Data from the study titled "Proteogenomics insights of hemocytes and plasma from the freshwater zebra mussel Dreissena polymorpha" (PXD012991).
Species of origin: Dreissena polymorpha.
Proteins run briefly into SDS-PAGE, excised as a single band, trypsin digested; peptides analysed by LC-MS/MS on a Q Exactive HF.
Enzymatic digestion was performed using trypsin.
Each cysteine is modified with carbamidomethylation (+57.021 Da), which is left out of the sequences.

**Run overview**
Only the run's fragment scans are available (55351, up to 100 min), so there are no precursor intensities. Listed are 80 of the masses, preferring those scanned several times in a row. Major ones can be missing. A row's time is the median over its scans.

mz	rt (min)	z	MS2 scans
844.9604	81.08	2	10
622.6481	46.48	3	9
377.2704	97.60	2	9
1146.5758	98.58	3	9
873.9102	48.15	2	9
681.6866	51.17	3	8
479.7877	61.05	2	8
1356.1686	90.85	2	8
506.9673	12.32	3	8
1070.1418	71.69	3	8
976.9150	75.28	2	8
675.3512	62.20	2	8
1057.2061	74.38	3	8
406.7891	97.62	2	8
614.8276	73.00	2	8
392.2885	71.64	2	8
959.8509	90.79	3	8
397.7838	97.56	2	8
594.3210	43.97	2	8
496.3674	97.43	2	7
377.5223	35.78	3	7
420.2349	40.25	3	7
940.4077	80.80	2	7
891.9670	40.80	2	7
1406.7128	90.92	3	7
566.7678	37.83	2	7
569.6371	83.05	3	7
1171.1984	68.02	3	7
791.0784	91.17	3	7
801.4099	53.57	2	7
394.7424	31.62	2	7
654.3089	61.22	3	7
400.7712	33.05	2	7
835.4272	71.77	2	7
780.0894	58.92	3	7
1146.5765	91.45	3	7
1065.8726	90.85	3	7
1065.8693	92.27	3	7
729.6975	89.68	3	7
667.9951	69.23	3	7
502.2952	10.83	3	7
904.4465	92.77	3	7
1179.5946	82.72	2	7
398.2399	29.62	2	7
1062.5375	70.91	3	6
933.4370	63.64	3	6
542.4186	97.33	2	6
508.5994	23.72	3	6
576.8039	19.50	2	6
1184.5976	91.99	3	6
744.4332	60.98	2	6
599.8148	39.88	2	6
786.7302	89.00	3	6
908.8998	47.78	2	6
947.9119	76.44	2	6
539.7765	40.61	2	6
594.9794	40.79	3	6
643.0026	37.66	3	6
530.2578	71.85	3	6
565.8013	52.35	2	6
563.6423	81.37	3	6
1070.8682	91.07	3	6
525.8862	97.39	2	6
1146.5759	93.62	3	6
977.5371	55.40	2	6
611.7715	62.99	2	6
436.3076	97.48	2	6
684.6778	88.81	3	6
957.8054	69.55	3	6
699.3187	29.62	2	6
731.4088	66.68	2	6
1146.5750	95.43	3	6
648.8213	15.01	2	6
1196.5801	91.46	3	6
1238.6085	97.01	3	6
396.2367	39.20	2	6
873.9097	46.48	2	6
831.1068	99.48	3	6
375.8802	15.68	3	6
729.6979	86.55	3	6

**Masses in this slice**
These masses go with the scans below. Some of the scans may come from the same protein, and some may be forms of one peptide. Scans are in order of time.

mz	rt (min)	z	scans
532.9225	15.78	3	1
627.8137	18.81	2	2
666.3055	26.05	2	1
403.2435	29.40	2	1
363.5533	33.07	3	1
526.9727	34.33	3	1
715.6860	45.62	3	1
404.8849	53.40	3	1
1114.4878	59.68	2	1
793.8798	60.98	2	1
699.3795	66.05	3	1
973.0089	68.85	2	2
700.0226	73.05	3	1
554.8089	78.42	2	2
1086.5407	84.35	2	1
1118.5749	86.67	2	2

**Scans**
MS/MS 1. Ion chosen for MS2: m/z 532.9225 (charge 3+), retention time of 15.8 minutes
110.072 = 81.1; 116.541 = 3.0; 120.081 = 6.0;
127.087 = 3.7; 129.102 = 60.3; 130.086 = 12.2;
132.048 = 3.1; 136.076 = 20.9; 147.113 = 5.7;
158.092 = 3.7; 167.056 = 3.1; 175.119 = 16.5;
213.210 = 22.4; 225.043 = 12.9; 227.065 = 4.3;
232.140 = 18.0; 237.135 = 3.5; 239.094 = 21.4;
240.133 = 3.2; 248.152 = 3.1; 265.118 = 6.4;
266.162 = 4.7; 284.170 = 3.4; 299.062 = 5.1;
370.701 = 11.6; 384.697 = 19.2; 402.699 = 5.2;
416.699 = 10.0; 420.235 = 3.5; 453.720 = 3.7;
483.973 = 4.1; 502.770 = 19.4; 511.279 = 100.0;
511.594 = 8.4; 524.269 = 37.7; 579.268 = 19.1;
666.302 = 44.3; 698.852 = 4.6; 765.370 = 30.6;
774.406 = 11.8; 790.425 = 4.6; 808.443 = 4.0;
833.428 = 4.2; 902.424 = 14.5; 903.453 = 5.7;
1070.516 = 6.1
Interpreted peaks: 110.072 (imm H); 120.081 (imm F); 158.092 (y1-NH3); 175.119 (y1); 248.152 (b2-H2O); 266.162 (b2); 416.699 (b7++); 579.268 (y4); 666.302 (y5); 765.370 (y6); 902.424 (y7); 1070.516 (y9)
Match: HKNM[Oxidation]PAHVSPCFR
Probability correct: 0.98
Other contenders: n/a
Source protein: Small ribosomal subunit protein uS17 (DPMN_011404, A0A9D4S2G2)

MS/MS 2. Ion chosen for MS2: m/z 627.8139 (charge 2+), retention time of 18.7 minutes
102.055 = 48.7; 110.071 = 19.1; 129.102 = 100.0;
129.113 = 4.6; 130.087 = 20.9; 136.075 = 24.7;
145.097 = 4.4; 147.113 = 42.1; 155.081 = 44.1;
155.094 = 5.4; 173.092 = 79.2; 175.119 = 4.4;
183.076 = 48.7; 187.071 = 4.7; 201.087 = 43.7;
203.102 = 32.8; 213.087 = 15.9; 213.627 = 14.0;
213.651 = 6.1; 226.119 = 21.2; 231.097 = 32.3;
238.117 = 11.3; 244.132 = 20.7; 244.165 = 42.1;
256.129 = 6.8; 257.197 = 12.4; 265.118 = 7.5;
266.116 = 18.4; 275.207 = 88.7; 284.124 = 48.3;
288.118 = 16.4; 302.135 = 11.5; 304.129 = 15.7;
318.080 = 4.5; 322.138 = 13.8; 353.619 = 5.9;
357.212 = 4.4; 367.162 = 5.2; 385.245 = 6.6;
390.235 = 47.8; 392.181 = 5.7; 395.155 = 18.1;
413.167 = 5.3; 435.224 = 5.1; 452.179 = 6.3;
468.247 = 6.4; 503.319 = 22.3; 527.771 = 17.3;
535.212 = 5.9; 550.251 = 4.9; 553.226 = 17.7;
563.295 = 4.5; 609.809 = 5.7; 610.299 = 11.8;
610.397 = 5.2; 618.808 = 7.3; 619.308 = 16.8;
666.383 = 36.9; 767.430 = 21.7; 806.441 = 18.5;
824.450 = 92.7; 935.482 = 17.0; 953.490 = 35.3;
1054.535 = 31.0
Interpreted peaks: 102.055 (a1); 129.102 (y1-H2O); 130.087 (y1-NH3); 136.075 (imm Y); 147.113 (y1); 173.092 (a2); 183.076 (b2-H2O); 187.071 (internal EG); 201.087 (b2); 203.102 (internal TE-CO); 213.087 (internal TE-H2O); 231.097 (internal TE); 257.197 (y2-H2O); 265.118 (internal TY); 275.207 (y2); 284.124 (b3-H2O); 288.118 (internal TEG); 302.135 (b3); 304.129 (internal GTY-H2O); 322.138 (internal GTY); 357.212 (internal IDK); 390.235 (y3); 392.181 (internal YID); 413.167 (b4-H2O); 435.224 (internal GTYI); 468.247 (y8-H2O++); 503.319 (y4); 527.771 (y9++); 563.295 (y10++); 618.808 (precursor-H2O++); 666.383 (y5); 767.430 (y6); 806.441 (y7-H2O); 824.450 (y7); 935.482 (y8-H2O); 953.490 (y8); 1054.535 (y9)
Match: EATEGTYIDKK
Probability correct: 0.99
Other contenders: n/a
Source protein: Small ribosomal subunit protein uS17 (DPMN_011404, A0A9D4S2G2)

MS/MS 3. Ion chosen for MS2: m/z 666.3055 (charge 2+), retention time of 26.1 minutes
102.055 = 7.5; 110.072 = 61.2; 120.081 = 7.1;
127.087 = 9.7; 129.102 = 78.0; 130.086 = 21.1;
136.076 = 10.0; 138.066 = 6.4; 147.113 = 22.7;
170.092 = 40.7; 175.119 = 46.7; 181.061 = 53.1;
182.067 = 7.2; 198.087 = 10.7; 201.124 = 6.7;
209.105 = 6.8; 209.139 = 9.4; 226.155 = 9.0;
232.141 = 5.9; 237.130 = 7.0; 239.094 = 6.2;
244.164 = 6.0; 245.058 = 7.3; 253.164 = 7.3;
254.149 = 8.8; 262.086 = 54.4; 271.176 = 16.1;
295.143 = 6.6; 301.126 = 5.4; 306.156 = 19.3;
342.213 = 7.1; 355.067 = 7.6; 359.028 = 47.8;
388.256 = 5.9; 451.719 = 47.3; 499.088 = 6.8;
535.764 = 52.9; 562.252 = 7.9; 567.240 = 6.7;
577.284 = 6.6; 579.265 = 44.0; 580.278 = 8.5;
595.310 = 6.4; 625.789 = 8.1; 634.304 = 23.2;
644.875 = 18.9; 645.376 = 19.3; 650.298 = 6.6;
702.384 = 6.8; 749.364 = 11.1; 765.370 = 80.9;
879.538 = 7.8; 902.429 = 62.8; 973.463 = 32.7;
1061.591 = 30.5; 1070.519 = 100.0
Relative to scan 1, the neutral mass is about 265.15 Da lighter. The peaks in common include that scan's y1, y4, y6, y7 and y9.
Interpreted peaks: 110.072 (imm H); 120.081 (imm F); 175.119 (y1); 198.087 (b2-CH4SO); 209.105 (internal AH); 245.058 (b2-NH3); 262.086 (b2); 306.156 (internal PAH); 451.719 (y7++); 535.764 (y9++); 567.240 (b5); 579.265 (y4); 634.304 (precursor-CH4SO++); 765.370 (y6); 902.429 (y7); 973.463 (y8); 1070.519 (y9)
Match: NM[Oxidation]PAHVSPCFR
Probability correct: 0.99
Other contenders: n/a
Source protein: Small ribosomal subunit protein uS17 (DPMN_011404, A0A9D4S2G2)

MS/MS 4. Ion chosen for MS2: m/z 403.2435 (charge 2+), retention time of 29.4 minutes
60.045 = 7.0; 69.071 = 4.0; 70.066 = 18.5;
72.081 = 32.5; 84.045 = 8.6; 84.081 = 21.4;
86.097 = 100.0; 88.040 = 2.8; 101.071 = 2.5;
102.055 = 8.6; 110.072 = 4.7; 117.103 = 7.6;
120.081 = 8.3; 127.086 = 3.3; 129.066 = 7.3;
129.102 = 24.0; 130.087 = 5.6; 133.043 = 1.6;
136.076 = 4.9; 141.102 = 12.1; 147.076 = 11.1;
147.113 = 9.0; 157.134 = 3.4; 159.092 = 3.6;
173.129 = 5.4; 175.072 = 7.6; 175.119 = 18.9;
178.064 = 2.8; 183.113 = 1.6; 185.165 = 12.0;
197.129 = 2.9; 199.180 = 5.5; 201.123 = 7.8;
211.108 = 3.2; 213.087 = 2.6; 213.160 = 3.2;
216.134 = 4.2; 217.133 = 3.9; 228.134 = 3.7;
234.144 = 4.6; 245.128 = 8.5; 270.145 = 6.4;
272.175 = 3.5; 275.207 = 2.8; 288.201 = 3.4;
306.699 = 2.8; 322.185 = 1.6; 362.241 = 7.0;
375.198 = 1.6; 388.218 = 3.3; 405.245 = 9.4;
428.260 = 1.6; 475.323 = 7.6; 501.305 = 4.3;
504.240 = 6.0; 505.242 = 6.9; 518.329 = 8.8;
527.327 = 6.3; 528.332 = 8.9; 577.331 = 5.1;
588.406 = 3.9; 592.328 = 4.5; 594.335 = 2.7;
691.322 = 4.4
Interpreted peaks: 60.045 (a1); 84.081 (imm K-NH3); 86.097 (imm L/I); 129.102 (y1-H2O); 130.087 (y1-NH3); 147.076 (a2); 147.113 (y1); 175.072 (b2); 270.145 (b3-H2O); 388.218 (y3-NH3); 405.245 (y3); 501.305 (y4-NH3); 518.329 (y4)
Match: SSLLSK[Carbamyl]K
Probability correct: 0.55
Other contenders: n/a
Source protein: Small ribosomal subunit protein uS17 (DPMN_011404, A0A9D4S2G2), if the peptide is right

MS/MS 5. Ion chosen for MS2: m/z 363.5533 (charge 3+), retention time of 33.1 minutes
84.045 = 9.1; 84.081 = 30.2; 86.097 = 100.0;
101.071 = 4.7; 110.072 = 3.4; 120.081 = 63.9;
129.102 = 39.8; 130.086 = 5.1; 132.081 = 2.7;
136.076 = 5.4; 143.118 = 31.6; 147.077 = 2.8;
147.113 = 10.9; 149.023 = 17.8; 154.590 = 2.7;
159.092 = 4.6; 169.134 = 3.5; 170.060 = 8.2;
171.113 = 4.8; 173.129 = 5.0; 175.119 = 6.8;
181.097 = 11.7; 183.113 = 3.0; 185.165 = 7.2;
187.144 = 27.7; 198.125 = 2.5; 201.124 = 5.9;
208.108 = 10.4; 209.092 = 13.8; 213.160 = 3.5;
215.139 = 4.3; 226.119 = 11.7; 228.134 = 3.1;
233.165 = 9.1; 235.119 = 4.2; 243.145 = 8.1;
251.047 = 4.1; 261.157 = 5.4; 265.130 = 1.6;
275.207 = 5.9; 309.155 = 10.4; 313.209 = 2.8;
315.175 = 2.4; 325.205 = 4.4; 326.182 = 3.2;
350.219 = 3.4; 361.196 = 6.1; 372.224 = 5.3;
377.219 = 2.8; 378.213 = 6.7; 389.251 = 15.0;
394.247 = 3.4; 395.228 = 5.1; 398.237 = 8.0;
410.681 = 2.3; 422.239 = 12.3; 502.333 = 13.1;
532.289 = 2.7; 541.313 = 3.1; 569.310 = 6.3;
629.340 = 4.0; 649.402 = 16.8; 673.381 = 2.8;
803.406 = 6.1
Interpreted peaks: 84.045 (imm Q-NH3); 84.081 (imm K-NH3); 86.097 (imm L/I); 101.071 (a1); 120.081 (imm F); 129.102 (y1-H2O); 130.086 (y1-NH3); 147.113 (y1); 187.144 (internal TI-CO); 198.125 (a2); 208.108 (b2-H2O); 209.092 (b2-NH3); 215.139 (internal TI); 226.119 (b2); 228.134 (internal LN); 233.165 (internal IF-CO); 243.145 (internal NK); 261.157 (internal IF); 275.207 (y2); 309.155 (b3-H2O); 325.205 (y5++); 372.224 (y3-NH3); 389.251 (y3); 422.239 (b4-H2O); 502.333 (y4); 569.310 (b5-H2O); 649.402 (y5)
Match: QPTIFLNKK
Probability correct: 0.99
Other contenders: n/a
Source protein: Small ribosomal subunit protein uS17 (DPMN_011404, A0A9D4S2G2)

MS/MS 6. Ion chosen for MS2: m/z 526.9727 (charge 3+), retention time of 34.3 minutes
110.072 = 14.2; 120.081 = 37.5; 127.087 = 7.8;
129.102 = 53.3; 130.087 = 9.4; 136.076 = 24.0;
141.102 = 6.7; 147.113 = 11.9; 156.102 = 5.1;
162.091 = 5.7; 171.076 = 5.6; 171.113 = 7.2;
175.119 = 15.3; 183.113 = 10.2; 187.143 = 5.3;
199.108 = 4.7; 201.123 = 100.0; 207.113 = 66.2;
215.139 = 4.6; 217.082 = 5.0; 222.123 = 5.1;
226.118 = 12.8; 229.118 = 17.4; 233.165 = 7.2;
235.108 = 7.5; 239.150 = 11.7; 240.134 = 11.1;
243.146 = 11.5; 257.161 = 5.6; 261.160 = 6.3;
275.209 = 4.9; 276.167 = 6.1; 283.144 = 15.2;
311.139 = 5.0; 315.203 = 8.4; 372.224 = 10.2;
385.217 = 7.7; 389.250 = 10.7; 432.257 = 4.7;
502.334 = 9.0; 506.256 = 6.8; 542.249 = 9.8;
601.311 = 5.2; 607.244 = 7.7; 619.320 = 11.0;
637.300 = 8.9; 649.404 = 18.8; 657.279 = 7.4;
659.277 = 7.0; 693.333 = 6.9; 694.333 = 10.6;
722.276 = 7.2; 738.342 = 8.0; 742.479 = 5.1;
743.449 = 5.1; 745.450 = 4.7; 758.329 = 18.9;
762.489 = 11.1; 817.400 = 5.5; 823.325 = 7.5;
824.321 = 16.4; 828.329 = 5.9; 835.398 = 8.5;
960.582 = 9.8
Compared with scan 5, the neutral mass is about 490.26 Da heavier. The peaks in common include that scan's y1, y2, y3, y4 and y5.
Interpreted peaks: 120.081 (imm F); 129.102 (y1-H2O); 130.087 (y1-NH3); 147.113 (y1); 207.113 (a2); 235.108 (b2); 275.209 (y2); 372.224 (y3-NH3); 385.217 (internal QKQ); 389.250 (y3); 502.334 (y4); 601.311 (b5-H2O); 619.320 (b5); 649.404 (y5); 762.489 (y6); 960.582 (y8)
Match: SFQKQPTIFLNKK
Probability correct: 0.99
Other contenders: n/a
Source protein: Small ribosomal subunit protein uS17 (DPMN_011404, A0A9D4S2G2)

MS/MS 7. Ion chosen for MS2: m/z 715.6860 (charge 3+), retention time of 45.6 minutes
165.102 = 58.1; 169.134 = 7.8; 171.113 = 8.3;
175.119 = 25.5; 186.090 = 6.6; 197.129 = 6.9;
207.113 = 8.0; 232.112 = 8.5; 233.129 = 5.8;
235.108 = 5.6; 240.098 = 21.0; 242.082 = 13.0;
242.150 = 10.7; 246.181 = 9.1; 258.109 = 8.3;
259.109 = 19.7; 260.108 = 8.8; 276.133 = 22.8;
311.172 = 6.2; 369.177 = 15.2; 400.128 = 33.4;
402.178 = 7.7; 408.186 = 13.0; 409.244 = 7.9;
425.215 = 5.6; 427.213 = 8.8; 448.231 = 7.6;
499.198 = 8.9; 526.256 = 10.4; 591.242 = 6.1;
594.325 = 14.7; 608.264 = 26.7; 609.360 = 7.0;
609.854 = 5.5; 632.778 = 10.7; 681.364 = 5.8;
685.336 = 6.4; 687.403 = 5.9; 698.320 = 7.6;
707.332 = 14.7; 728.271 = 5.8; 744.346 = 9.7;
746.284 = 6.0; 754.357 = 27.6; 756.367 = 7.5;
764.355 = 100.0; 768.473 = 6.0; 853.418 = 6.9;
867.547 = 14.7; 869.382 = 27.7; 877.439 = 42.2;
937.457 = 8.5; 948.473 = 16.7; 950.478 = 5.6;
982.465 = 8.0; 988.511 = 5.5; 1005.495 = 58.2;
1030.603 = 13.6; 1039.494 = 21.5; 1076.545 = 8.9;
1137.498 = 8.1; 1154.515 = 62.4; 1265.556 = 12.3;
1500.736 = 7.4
Interpreted peaks: -
Match: unidentified

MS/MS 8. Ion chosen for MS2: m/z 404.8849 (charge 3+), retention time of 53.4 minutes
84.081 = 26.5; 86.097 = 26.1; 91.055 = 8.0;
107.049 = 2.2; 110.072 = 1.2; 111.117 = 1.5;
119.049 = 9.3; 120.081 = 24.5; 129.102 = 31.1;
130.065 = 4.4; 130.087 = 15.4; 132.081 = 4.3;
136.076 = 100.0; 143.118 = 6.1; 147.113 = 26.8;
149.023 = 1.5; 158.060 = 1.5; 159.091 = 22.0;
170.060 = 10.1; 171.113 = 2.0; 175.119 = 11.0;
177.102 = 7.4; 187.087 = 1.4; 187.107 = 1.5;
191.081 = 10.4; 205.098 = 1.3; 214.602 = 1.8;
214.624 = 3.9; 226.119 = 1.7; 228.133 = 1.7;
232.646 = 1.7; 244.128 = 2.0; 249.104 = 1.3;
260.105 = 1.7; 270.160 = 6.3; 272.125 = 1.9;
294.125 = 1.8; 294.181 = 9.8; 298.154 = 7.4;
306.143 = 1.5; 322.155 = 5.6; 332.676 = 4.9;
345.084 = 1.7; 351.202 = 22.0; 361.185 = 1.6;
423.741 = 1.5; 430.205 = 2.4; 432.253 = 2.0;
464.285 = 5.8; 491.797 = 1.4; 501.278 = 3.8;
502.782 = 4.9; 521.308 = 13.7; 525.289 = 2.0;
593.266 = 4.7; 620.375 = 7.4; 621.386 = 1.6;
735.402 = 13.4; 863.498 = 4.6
Interpreted peaks: 84.081 (imm K-NH3); 86.097 (imm L/I); 120.081 (imm F); 129.102 (y1-H2O); 130.087 (y1-NH3); 136.076 (imm Y); 143.118 (internal GL-CO); 147.113 (y1); 159.091 (imm W); 171.113 (internal GL); 177.102 (internal GF-CO); 205.098 (internal GF); 228.133 (internal GLG); 232.646 (y4++); 244.128 (internal KD); 272.125 (internal DVG); 294.181 (y2); 322.155 (a2); 351.202 (y3); 423.741 (y8-NH3++); 430.205 (internal WKD); 432.253 (y8++); 464.285 (y4); 521.308 (y5); 525.289 (y9++); 593.266 (b4); 620.375 (y6); 735.402 (y7); 863.498 (y8)
Match: YWKDVGLGFK
Probability correct: 0.99
Other contenders: n/a
Source protein: Small ribosomal subunit protein uS17 (DPMN_011404, A0A9D4S2G2)

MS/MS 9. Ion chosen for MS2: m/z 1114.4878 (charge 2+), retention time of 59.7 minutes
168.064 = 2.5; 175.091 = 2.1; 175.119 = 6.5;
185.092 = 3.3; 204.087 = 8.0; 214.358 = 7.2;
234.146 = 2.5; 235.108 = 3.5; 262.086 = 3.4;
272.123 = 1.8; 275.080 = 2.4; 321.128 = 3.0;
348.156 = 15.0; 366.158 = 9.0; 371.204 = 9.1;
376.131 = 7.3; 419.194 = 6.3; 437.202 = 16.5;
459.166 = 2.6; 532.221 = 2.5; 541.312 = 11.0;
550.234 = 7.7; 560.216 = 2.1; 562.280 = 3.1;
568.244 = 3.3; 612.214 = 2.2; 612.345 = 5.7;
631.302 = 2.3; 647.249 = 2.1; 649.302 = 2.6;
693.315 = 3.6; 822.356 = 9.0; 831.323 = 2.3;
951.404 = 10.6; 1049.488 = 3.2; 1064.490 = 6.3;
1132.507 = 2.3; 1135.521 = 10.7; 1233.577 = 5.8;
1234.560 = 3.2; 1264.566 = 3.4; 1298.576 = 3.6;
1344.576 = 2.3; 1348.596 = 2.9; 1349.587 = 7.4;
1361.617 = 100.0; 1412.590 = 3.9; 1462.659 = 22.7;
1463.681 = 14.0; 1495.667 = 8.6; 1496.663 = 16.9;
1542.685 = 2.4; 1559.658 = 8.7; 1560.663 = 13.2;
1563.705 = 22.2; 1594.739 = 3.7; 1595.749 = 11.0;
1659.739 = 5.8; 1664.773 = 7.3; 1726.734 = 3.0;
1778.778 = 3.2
Interpreted peaks: 175.119 (y1); 262.086 (internal TC); 272.123 (b3-H2O); 275.080 (internal CN); 376.131 (internal TCN); 562.280 (y4); 647.249 (b6-H2O); 693.315 (y5); 822.356 (y6); 951.404 (y7); 1064.490 (y8); 1135.521 (y9); 1264.566 (y10); 1344.576 (y11-NH3); 1361.617 (y11); 1462.659 (y12); 1563.705 (y13); 1664.773 (y14); 1778.778 (y15)
Match: TSTCNTTTPEALEEMQQMR
Probability correct: 0.99
Other contenders: n/a
Source protein: PH domain-containing protein (DPMN_018331, A0A9D4NI70)

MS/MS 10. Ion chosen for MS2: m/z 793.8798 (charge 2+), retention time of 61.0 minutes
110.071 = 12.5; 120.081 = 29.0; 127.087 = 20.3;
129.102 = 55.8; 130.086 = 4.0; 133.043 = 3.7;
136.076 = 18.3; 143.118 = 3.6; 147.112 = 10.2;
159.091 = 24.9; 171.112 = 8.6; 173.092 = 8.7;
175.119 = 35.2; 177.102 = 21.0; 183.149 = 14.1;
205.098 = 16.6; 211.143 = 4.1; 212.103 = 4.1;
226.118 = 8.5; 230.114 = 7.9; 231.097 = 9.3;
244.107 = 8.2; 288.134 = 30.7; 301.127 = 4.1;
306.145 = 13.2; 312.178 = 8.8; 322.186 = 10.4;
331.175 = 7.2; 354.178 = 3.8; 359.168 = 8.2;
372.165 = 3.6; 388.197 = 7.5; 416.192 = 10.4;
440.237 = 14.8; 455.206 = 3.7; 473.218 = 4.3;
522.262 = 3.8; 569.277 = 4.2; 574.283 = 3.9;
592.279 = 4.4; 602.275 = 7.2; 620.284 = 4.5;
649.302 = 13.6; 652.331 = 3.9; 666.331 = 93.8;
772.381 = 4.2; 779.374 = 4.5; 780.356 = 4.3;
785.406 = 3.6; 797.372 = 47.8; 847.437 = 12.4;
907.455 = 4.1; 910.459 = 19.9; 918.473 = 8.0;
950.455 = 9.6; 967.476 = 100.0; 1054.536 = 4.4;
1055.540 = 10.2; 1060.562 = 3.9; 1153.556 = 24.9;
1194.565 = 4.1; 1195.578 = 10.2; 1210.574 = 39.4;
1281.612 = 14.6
Interpreted peaks: 110.071 (imm H); 120.081 (imm F); 143.118 (internal GL-CO); 159.091 (imm W); 171.112 (internal GL); 173.092 (internal TA); 175.119 (y1); 177.102 (a2); 205.098 (b2); 212.103 (internal TAG-H2O); 230.114 (internal TAG); 244.107 (internal GW); 288.134 (b3-H2O); 301.127 (internal GWG); 306.145 (b3); 312.178 (y2); 359.168 (b4-H2O); 372.165 (internal AGWG); 416.192 (b5-H2O); 440.237 (y3); 569.277 (y4); 602.275 (b6-H2O); 620.284 (b6); 649.302 (y5-NH3); 666.331 (y5); 772.381 (b8-H2O); 797.372 (y6); 910.459 (y7); 950.455 (y8-NH3); 967.476 (y8); 1153.556 (y9); 1210.574 (y10); 1281.612 (y11)
Match: GFTAGWGLMPEQHR
Probability correct: 0.99
Other contenders: n/a
Source protein: C3/C5 convertase (DPMN_149684, A0A9D4J5J2)

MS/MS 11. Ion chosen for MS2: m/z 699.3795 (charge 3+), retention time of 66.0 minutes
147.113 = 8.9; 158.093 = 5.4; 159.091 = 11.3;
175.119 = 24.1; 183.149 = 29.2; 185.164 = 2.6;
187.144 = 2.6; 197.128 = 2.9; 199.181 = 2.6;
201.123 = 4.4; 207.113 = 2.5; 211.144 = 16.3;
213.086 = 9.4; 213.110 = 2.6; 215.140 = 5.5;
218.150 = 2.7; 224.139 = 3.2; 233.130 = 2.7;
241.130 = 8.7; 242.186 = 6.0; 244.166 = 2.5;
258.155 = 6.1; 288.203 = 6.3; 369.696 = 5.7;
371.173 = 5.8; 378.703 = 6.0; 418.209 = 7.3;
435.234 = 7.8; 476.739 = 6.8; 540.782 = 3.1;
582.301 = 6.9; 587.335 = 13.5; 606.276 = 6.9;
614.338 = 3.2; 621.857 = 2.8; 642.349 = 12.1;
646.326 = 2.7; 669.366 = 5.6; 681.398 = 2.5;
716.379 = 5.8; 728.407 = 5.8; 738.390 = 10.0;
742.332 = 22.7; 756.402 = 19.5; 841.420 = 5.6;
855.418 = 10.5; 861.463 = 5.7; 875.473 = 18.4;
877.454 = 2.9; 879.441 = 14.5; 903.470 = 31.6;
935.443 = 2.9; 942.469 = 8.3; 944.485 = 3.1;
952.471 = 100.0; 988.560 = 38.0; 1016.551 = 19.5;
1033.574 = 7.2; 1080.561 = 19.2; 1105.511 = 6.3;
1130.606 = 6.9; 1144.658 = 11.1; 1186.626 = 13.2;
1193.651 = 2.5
Interpreted peaks: 158.093 (y1-NH3); 175.119 (y1); 183.149 (internal PI-CO); 201.123 (internal SL); 211.144 (internal PI); 213.110 (b4-NH3++); 241.130 (b2-NH3); 242.186 (internal IK); 258.155 (b2); 369.696 (b7-H2O++); 371.173 (internal PIC); 378.703 (b7++); 418.209 (y3-NH3); 435.234 (y3); 476.739 (y7++); 540.782 (y8++); 582.301 (y4); 669.366 (b6); 728.407 (a7); 738.390 (b7-H2O); 742.332 (y5); 756.402 (b7); 855.418 (y6); 875.473 (a8); 903.470 (b8); 935.443 (y7-NH3); 952.471 (y7); 988.560 (a9); 1016.551 (b9); 1080.561 (y8); 1144.658 (b10); 1193.651 (y9)
Match: TRPSLNSFIKPICFPYR
Probability correct: 0.90
Other contenders: n/a
Source protein: C3/C5 convertase (DPMN_149684, A0A9D4J5J2)

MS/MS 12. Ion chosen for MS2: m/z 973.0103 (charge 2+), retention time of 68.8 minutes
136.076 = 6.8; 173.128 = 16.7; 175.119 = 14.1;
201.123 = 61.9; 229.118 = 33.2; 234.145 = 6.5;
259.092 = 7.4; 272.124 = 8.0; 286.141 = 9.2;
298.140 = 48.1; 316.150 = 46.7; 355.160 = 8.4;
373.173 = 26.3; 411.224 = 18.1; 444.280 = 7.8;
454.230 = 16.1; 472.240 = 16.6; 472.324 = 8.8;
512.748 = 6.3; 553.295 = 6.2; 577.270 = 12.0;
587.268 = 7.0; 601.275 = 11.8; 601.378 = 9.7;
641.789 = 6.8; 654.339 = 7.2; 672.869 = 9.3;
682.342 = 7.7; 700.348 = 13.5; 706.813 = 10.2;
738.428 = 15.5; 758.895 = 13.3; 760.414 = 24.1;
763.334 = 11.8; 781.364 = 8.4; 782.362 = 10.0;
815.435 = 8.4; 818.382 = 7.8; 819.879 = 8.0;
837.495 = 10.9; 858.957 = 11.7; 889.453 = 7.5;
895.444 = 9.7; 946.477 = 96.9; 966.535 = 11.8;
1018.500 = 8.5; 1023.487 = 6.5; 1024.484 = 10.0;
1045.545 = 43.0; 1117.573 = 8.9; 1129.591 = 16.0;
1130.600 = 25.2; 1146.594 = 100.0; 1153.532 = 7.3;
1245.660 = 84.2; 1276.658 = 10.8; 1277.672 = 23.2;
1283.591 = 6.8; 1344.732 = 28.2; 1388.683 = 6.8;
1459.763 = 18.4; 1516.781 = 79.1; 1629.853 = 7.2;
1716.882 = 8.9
Interpreted peaks: 201.123 (a2); 229.118 (b2); 234.145 (y2); 272.124 (internal GDV); 286.141 (internal IGD); 298.140 (b3-H2O); 316.150 (b3); 373.173 (internal SIGD); 411.224 (b4-H2O); 444.280 (y4); 672.869 (y12++); 682.342 (b7-H2O); 700.348 (b7); 758.895 (y14++); 760.414 (y6); 815.435 (y15++); 858.957 (y16++); 889.453 (y7); 946.477 (y8); 1045.545 (y9); 1146.594 (y10); 1245.660 (y11); 1344.732 (y12); 1459.763 (y13); 1516.781 (y14); 1629.853 (y15); 1716.882 (y16)
Match: DISIGDVVTVGECRPLSK
Probability correct: 0.99
Other contenders: n/a
Source protein: Small ribosomal subunit protein uS17 (DPMN_011404, A0A9D4S2G2)
Likely interfering peptide: TRHQEEIEEEENLFYEVHEVVVR [z=3] - 175.119 (y1); 472.324 (y4); 738.428 (y6); 781.364 (b6); 837.495 (y7); 966.535 (y8); 1023.487 (b8)

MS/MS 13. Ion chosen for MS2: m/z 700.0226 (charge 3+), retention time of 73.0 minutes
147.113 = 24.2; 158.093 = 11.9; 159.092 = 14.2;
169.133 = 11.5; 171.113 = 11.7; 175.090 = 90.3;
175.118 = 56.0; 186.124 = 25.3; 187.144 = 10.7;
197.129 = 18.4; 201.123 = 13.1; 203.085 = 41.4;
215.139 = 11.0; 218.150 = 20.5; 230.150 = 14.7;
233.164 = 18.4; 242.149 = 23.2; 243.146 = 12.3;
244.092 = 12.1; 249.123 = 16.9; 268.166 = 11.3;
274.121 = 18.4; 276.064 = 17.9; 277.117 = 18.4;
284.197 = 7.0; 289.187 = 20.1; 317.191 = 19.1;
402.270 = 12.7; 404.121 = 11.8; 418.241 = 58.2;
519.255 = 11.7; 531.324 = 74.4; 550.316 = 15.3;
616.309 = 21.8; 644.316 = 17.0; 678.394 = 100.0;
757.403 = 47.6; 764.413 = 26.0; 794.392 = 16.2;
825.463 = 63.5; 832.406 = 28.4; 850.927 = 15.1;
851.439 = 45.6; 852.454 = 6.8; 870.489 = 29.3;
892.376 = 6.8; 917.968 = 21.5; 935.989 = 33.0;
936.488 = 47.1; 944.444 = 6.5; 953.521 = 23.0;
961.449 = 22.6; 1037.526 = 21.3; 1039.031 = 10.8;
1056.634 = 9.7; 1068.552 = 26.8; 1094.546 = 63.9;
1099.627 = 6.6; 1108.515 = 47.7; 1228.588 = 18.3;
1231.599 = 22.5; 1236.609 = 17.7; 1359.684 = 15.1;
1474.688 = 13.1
Interpreted peaks: 158.093 (y1-NH3); 175.118 (y1); 186.124 (b2); 187.144 (internal IT-CO); 197.129 (internal IT-H2O); 215.139 (internal IT); 242.149 (internal GAL); 244.092 (internal DQ); 274.121 (internal LC); 276.064 (internal CD); 317.191 (y3); 404.121 (internal CDQ); 418.241 (y4); 531.324 (y5); 644.316 (b7); 678.394 (y6); 757.403 (b8); 825.463 (y7); 832.406 (b15-NH3++); 870.489 (b9); 936.488 (y8-NH3); 953.521 (y8); 1068.552 (y9); 1228.588 (y10)
Match: GKLCGGALLCDQFFITAAR
Probability correct: 0.99
Other contenders: n/a
Source protein: C3/C5 convertase (DPMN_149684, A0A9D4J5J2)

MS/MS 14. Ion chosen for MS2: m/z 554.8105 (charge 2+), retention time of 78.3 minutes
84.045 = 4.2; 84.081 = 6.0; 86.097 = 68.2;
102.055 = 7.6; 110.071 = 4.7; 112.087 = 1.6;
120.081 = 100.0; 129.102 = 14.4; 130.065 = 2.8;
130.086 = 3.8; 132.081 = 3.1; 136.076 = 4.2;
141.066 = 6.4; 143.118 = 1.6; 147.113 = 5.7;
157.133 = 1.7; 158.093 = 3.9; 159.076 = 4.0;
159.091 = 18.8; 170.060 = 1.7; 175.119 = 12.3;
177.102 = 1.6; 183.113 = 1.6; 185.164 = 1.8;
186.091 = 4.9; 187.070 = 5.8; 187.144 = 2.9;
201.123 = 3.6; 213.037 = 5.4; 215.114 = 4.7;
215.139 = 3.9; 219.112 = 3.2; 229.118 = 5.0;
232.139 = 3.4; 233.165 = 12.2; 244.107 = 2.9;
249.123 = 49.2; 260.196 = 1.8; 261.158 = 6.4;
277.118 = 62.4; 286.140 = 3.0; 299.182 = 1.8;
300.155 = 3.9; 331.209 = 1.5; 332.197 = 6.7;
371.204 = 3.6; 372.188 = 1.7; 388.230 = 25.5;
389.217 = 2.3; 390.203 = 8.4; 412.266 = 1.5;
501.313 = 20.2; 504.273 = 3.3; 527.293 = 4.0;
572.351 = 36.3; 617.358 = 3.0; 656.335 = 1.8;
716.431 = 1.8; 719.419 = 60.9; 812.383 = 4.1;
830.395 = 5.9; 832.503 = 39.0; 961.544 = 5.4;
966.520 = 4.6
Interpreted peaks: 84.045 (imm E-H2O); 86.097 (imm L/I); 102.055 (imm E); 112.087 (imm R-NH3); 120.081 (imm F); 158.093 (y1-NH3); 175.119 (y1); 215.114 (y2-NH3); 219.112 (internal FA); 232.139 (y2); 233.165 (internal IF-CO); 249.123 (a2); 261.158 (internal IF); 277.118 (b2); 331.209 (y3); 332.197 (internal IFA); 371.204 (y4-NH3); 372.188 (b3-H2O); 388.230 (y4); 389.217 (internal FALG); 390.203 (b3); 501.313 (y5); 572.351 (y6); 719.419 (y7); 832.503 (y8); 961.544 (y9)
Match: FEIFALGVGR
Probability correct: 0.99
Other contenders: n/a
Source protein: C3/C5 convertase (DPMN_149684, A0A9D4J5J2)

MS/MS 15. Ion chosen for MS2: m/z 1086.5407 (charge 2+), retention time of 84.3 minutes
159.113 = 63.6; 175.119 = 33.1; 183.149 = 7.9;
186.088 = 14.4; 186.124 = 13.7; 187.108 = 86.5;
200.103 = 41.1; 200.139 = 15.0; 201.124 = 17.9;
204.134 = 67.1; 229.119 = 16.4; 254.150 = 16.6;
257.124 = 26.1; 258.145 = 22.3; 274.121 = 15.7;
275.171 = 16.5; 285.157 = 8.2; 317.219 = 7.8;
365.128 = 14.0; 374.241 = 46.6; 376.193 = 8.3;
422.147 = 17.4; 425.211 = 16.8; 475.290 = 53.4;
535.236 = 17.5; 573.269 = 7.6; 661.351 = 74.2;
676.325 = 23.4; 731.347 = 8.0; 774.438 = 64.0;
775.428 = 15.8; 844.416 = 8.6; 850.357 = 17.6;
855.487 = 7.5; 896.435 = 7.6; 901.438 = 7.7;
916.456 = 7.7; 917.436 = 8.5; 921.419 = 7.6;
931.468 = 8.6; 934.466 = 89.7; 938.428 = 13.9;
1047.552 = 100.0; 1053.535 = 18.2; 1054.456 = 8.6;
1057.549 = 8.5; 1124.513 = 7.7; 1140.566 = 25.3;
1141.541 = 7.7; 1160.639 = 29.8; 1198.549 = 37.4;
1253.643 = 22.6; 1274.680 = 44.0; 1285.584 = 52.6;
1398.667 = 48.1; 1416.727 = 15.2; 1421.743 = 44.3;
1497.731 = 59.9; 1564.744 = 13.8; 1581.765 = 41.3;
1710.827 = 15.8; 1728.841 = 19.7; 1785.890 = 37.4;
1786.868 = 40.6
Interpreted peaks: -
Match: no peptide assigned
Several fragments fit a peptide of similar m/z: SVAQGFCFNILCLGETGIGK [z=2] - 187.108 (b2); 204.134 (y2); 258.145 (b3); 317.219 (y3); 374.241 (y4); 475.290 (y5); 661.351 (y7); 774.438 (y8); 934.466 (y9); 1047.552 (y10); 1124.513 (b10); 1160.639 (y11); 1274.680 (y12); 1421.743 (y13); 1728.841 (y15)

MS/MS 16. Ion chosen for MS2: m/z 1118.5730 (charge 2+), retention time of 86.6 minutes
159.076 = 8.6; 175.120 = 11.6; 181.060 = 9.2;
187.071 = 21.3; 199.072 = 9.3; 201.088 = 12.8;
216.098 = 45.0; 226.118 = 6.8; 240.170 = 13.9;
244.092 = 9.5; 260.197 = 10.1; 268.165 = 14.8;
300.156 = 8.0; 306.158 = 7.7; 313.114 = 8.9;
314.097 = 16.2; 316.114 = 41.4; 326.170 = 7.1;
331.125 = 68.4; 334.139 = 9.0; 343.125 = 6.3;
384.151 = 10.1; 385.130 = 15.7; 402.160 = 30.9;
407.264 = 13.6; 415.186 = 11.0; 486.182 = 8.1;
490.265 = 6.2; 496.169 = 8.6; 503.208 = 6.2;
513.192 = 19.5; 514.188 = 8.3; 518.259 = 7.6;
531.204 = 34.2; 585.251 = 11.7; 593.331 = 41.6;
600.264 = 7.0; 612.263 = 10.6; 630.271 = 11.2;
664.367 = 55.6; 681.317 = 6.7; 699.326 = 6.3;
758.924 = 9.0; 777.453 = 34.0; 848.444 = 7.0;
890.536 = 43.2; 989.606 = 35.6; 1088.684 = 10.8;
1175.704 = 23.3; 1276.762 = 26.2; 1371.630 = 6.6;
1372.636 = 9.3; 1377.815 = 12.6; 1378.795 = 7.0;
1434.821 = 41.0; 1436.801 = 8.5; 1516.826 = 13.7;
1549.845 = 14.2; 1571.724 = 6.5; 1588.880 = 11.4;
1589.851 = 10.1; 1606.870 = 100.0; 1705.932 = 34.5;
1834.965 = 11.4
Interpreted peaks: -
Match: no confident match

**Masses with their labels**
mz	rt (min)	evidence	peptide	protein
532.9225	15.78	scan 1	HKNM[Oxidation]PAHVSPCFR	Small ribosomal subunit protein uS17 (A0A9D4S2G2)
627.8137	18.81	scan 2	EATEGTYIDKK	Small ribosomal subunit protein uS17 (A0A9D4S2G2)
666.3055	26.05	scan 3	NM[Oxidation]PAHVSPCFR	Small ribosomal subunit protein uS17 (A0A9D4S2G2)
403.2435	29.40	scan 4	SSLLSK[Carbamyl]K (uncertain)	Small ribosomal subunit protein uS17 (A0A9D4S2G2), if the peptide is right
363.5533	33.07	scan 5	QPTIFLNKK	Small ribosomal subunit protein uS17 (A0A9D4S2G2)
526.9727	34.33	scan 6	SFQKQPTIFLNKK	Small ribosomal subunit protein uS17 (A0A9D4S2G2)
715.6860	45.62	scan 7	unassigned	-
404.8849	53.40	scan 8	YWKDVGLGFK	Small ribosomal subunit protein uS17 (A0A9D4S2G2)
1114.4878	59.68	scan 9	TSTCNTTTPEALEEMQQMR	PH domain-containing protein (A0A9D4NI70)
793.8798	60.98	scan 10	GFTAGWGLMPEQHR	C3/C5 convertase (A0A9D4J5J2)
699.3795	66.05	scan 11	TRPSLNSFIKPICFPYR	C3/C5 convertase (A0A9D4J5J2)
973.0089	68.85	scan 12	DISIGDVVTVGECRPLSK	Small ribosomal subunit protein uS17 (A0A9D4S2G2)
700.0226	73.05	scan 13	GKLCGGALLCDQFFITAAR	C3/C5 convertase (A0A9D4J5J2)
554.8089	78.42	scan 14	FEIFALGVGR	C3/C5 convertase (A0A9D4J5J2)
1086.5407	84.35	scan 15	unassigned	-
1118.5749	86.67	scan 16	unassigned	-

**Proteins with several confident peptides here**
- Scans 1, 2, 3, 5, 6, 8 and 12: 7 peptides of Small ribosomal subunit protein uS17 (DPMN_011404, A0A9D4S2G2). These scans cover residues 22-34, 47-56, 60-70 and 117-147 of its 169 residues. Scan 4 may belong here too.
- Scans 10, 11, 13 and 14: 4 peptides of C3/C5 convertase (DPMN_149684, A0A9D4J5J2). These scans cover residues 335-344, 419-437, 512-528 and 551-564 of its 741 residues.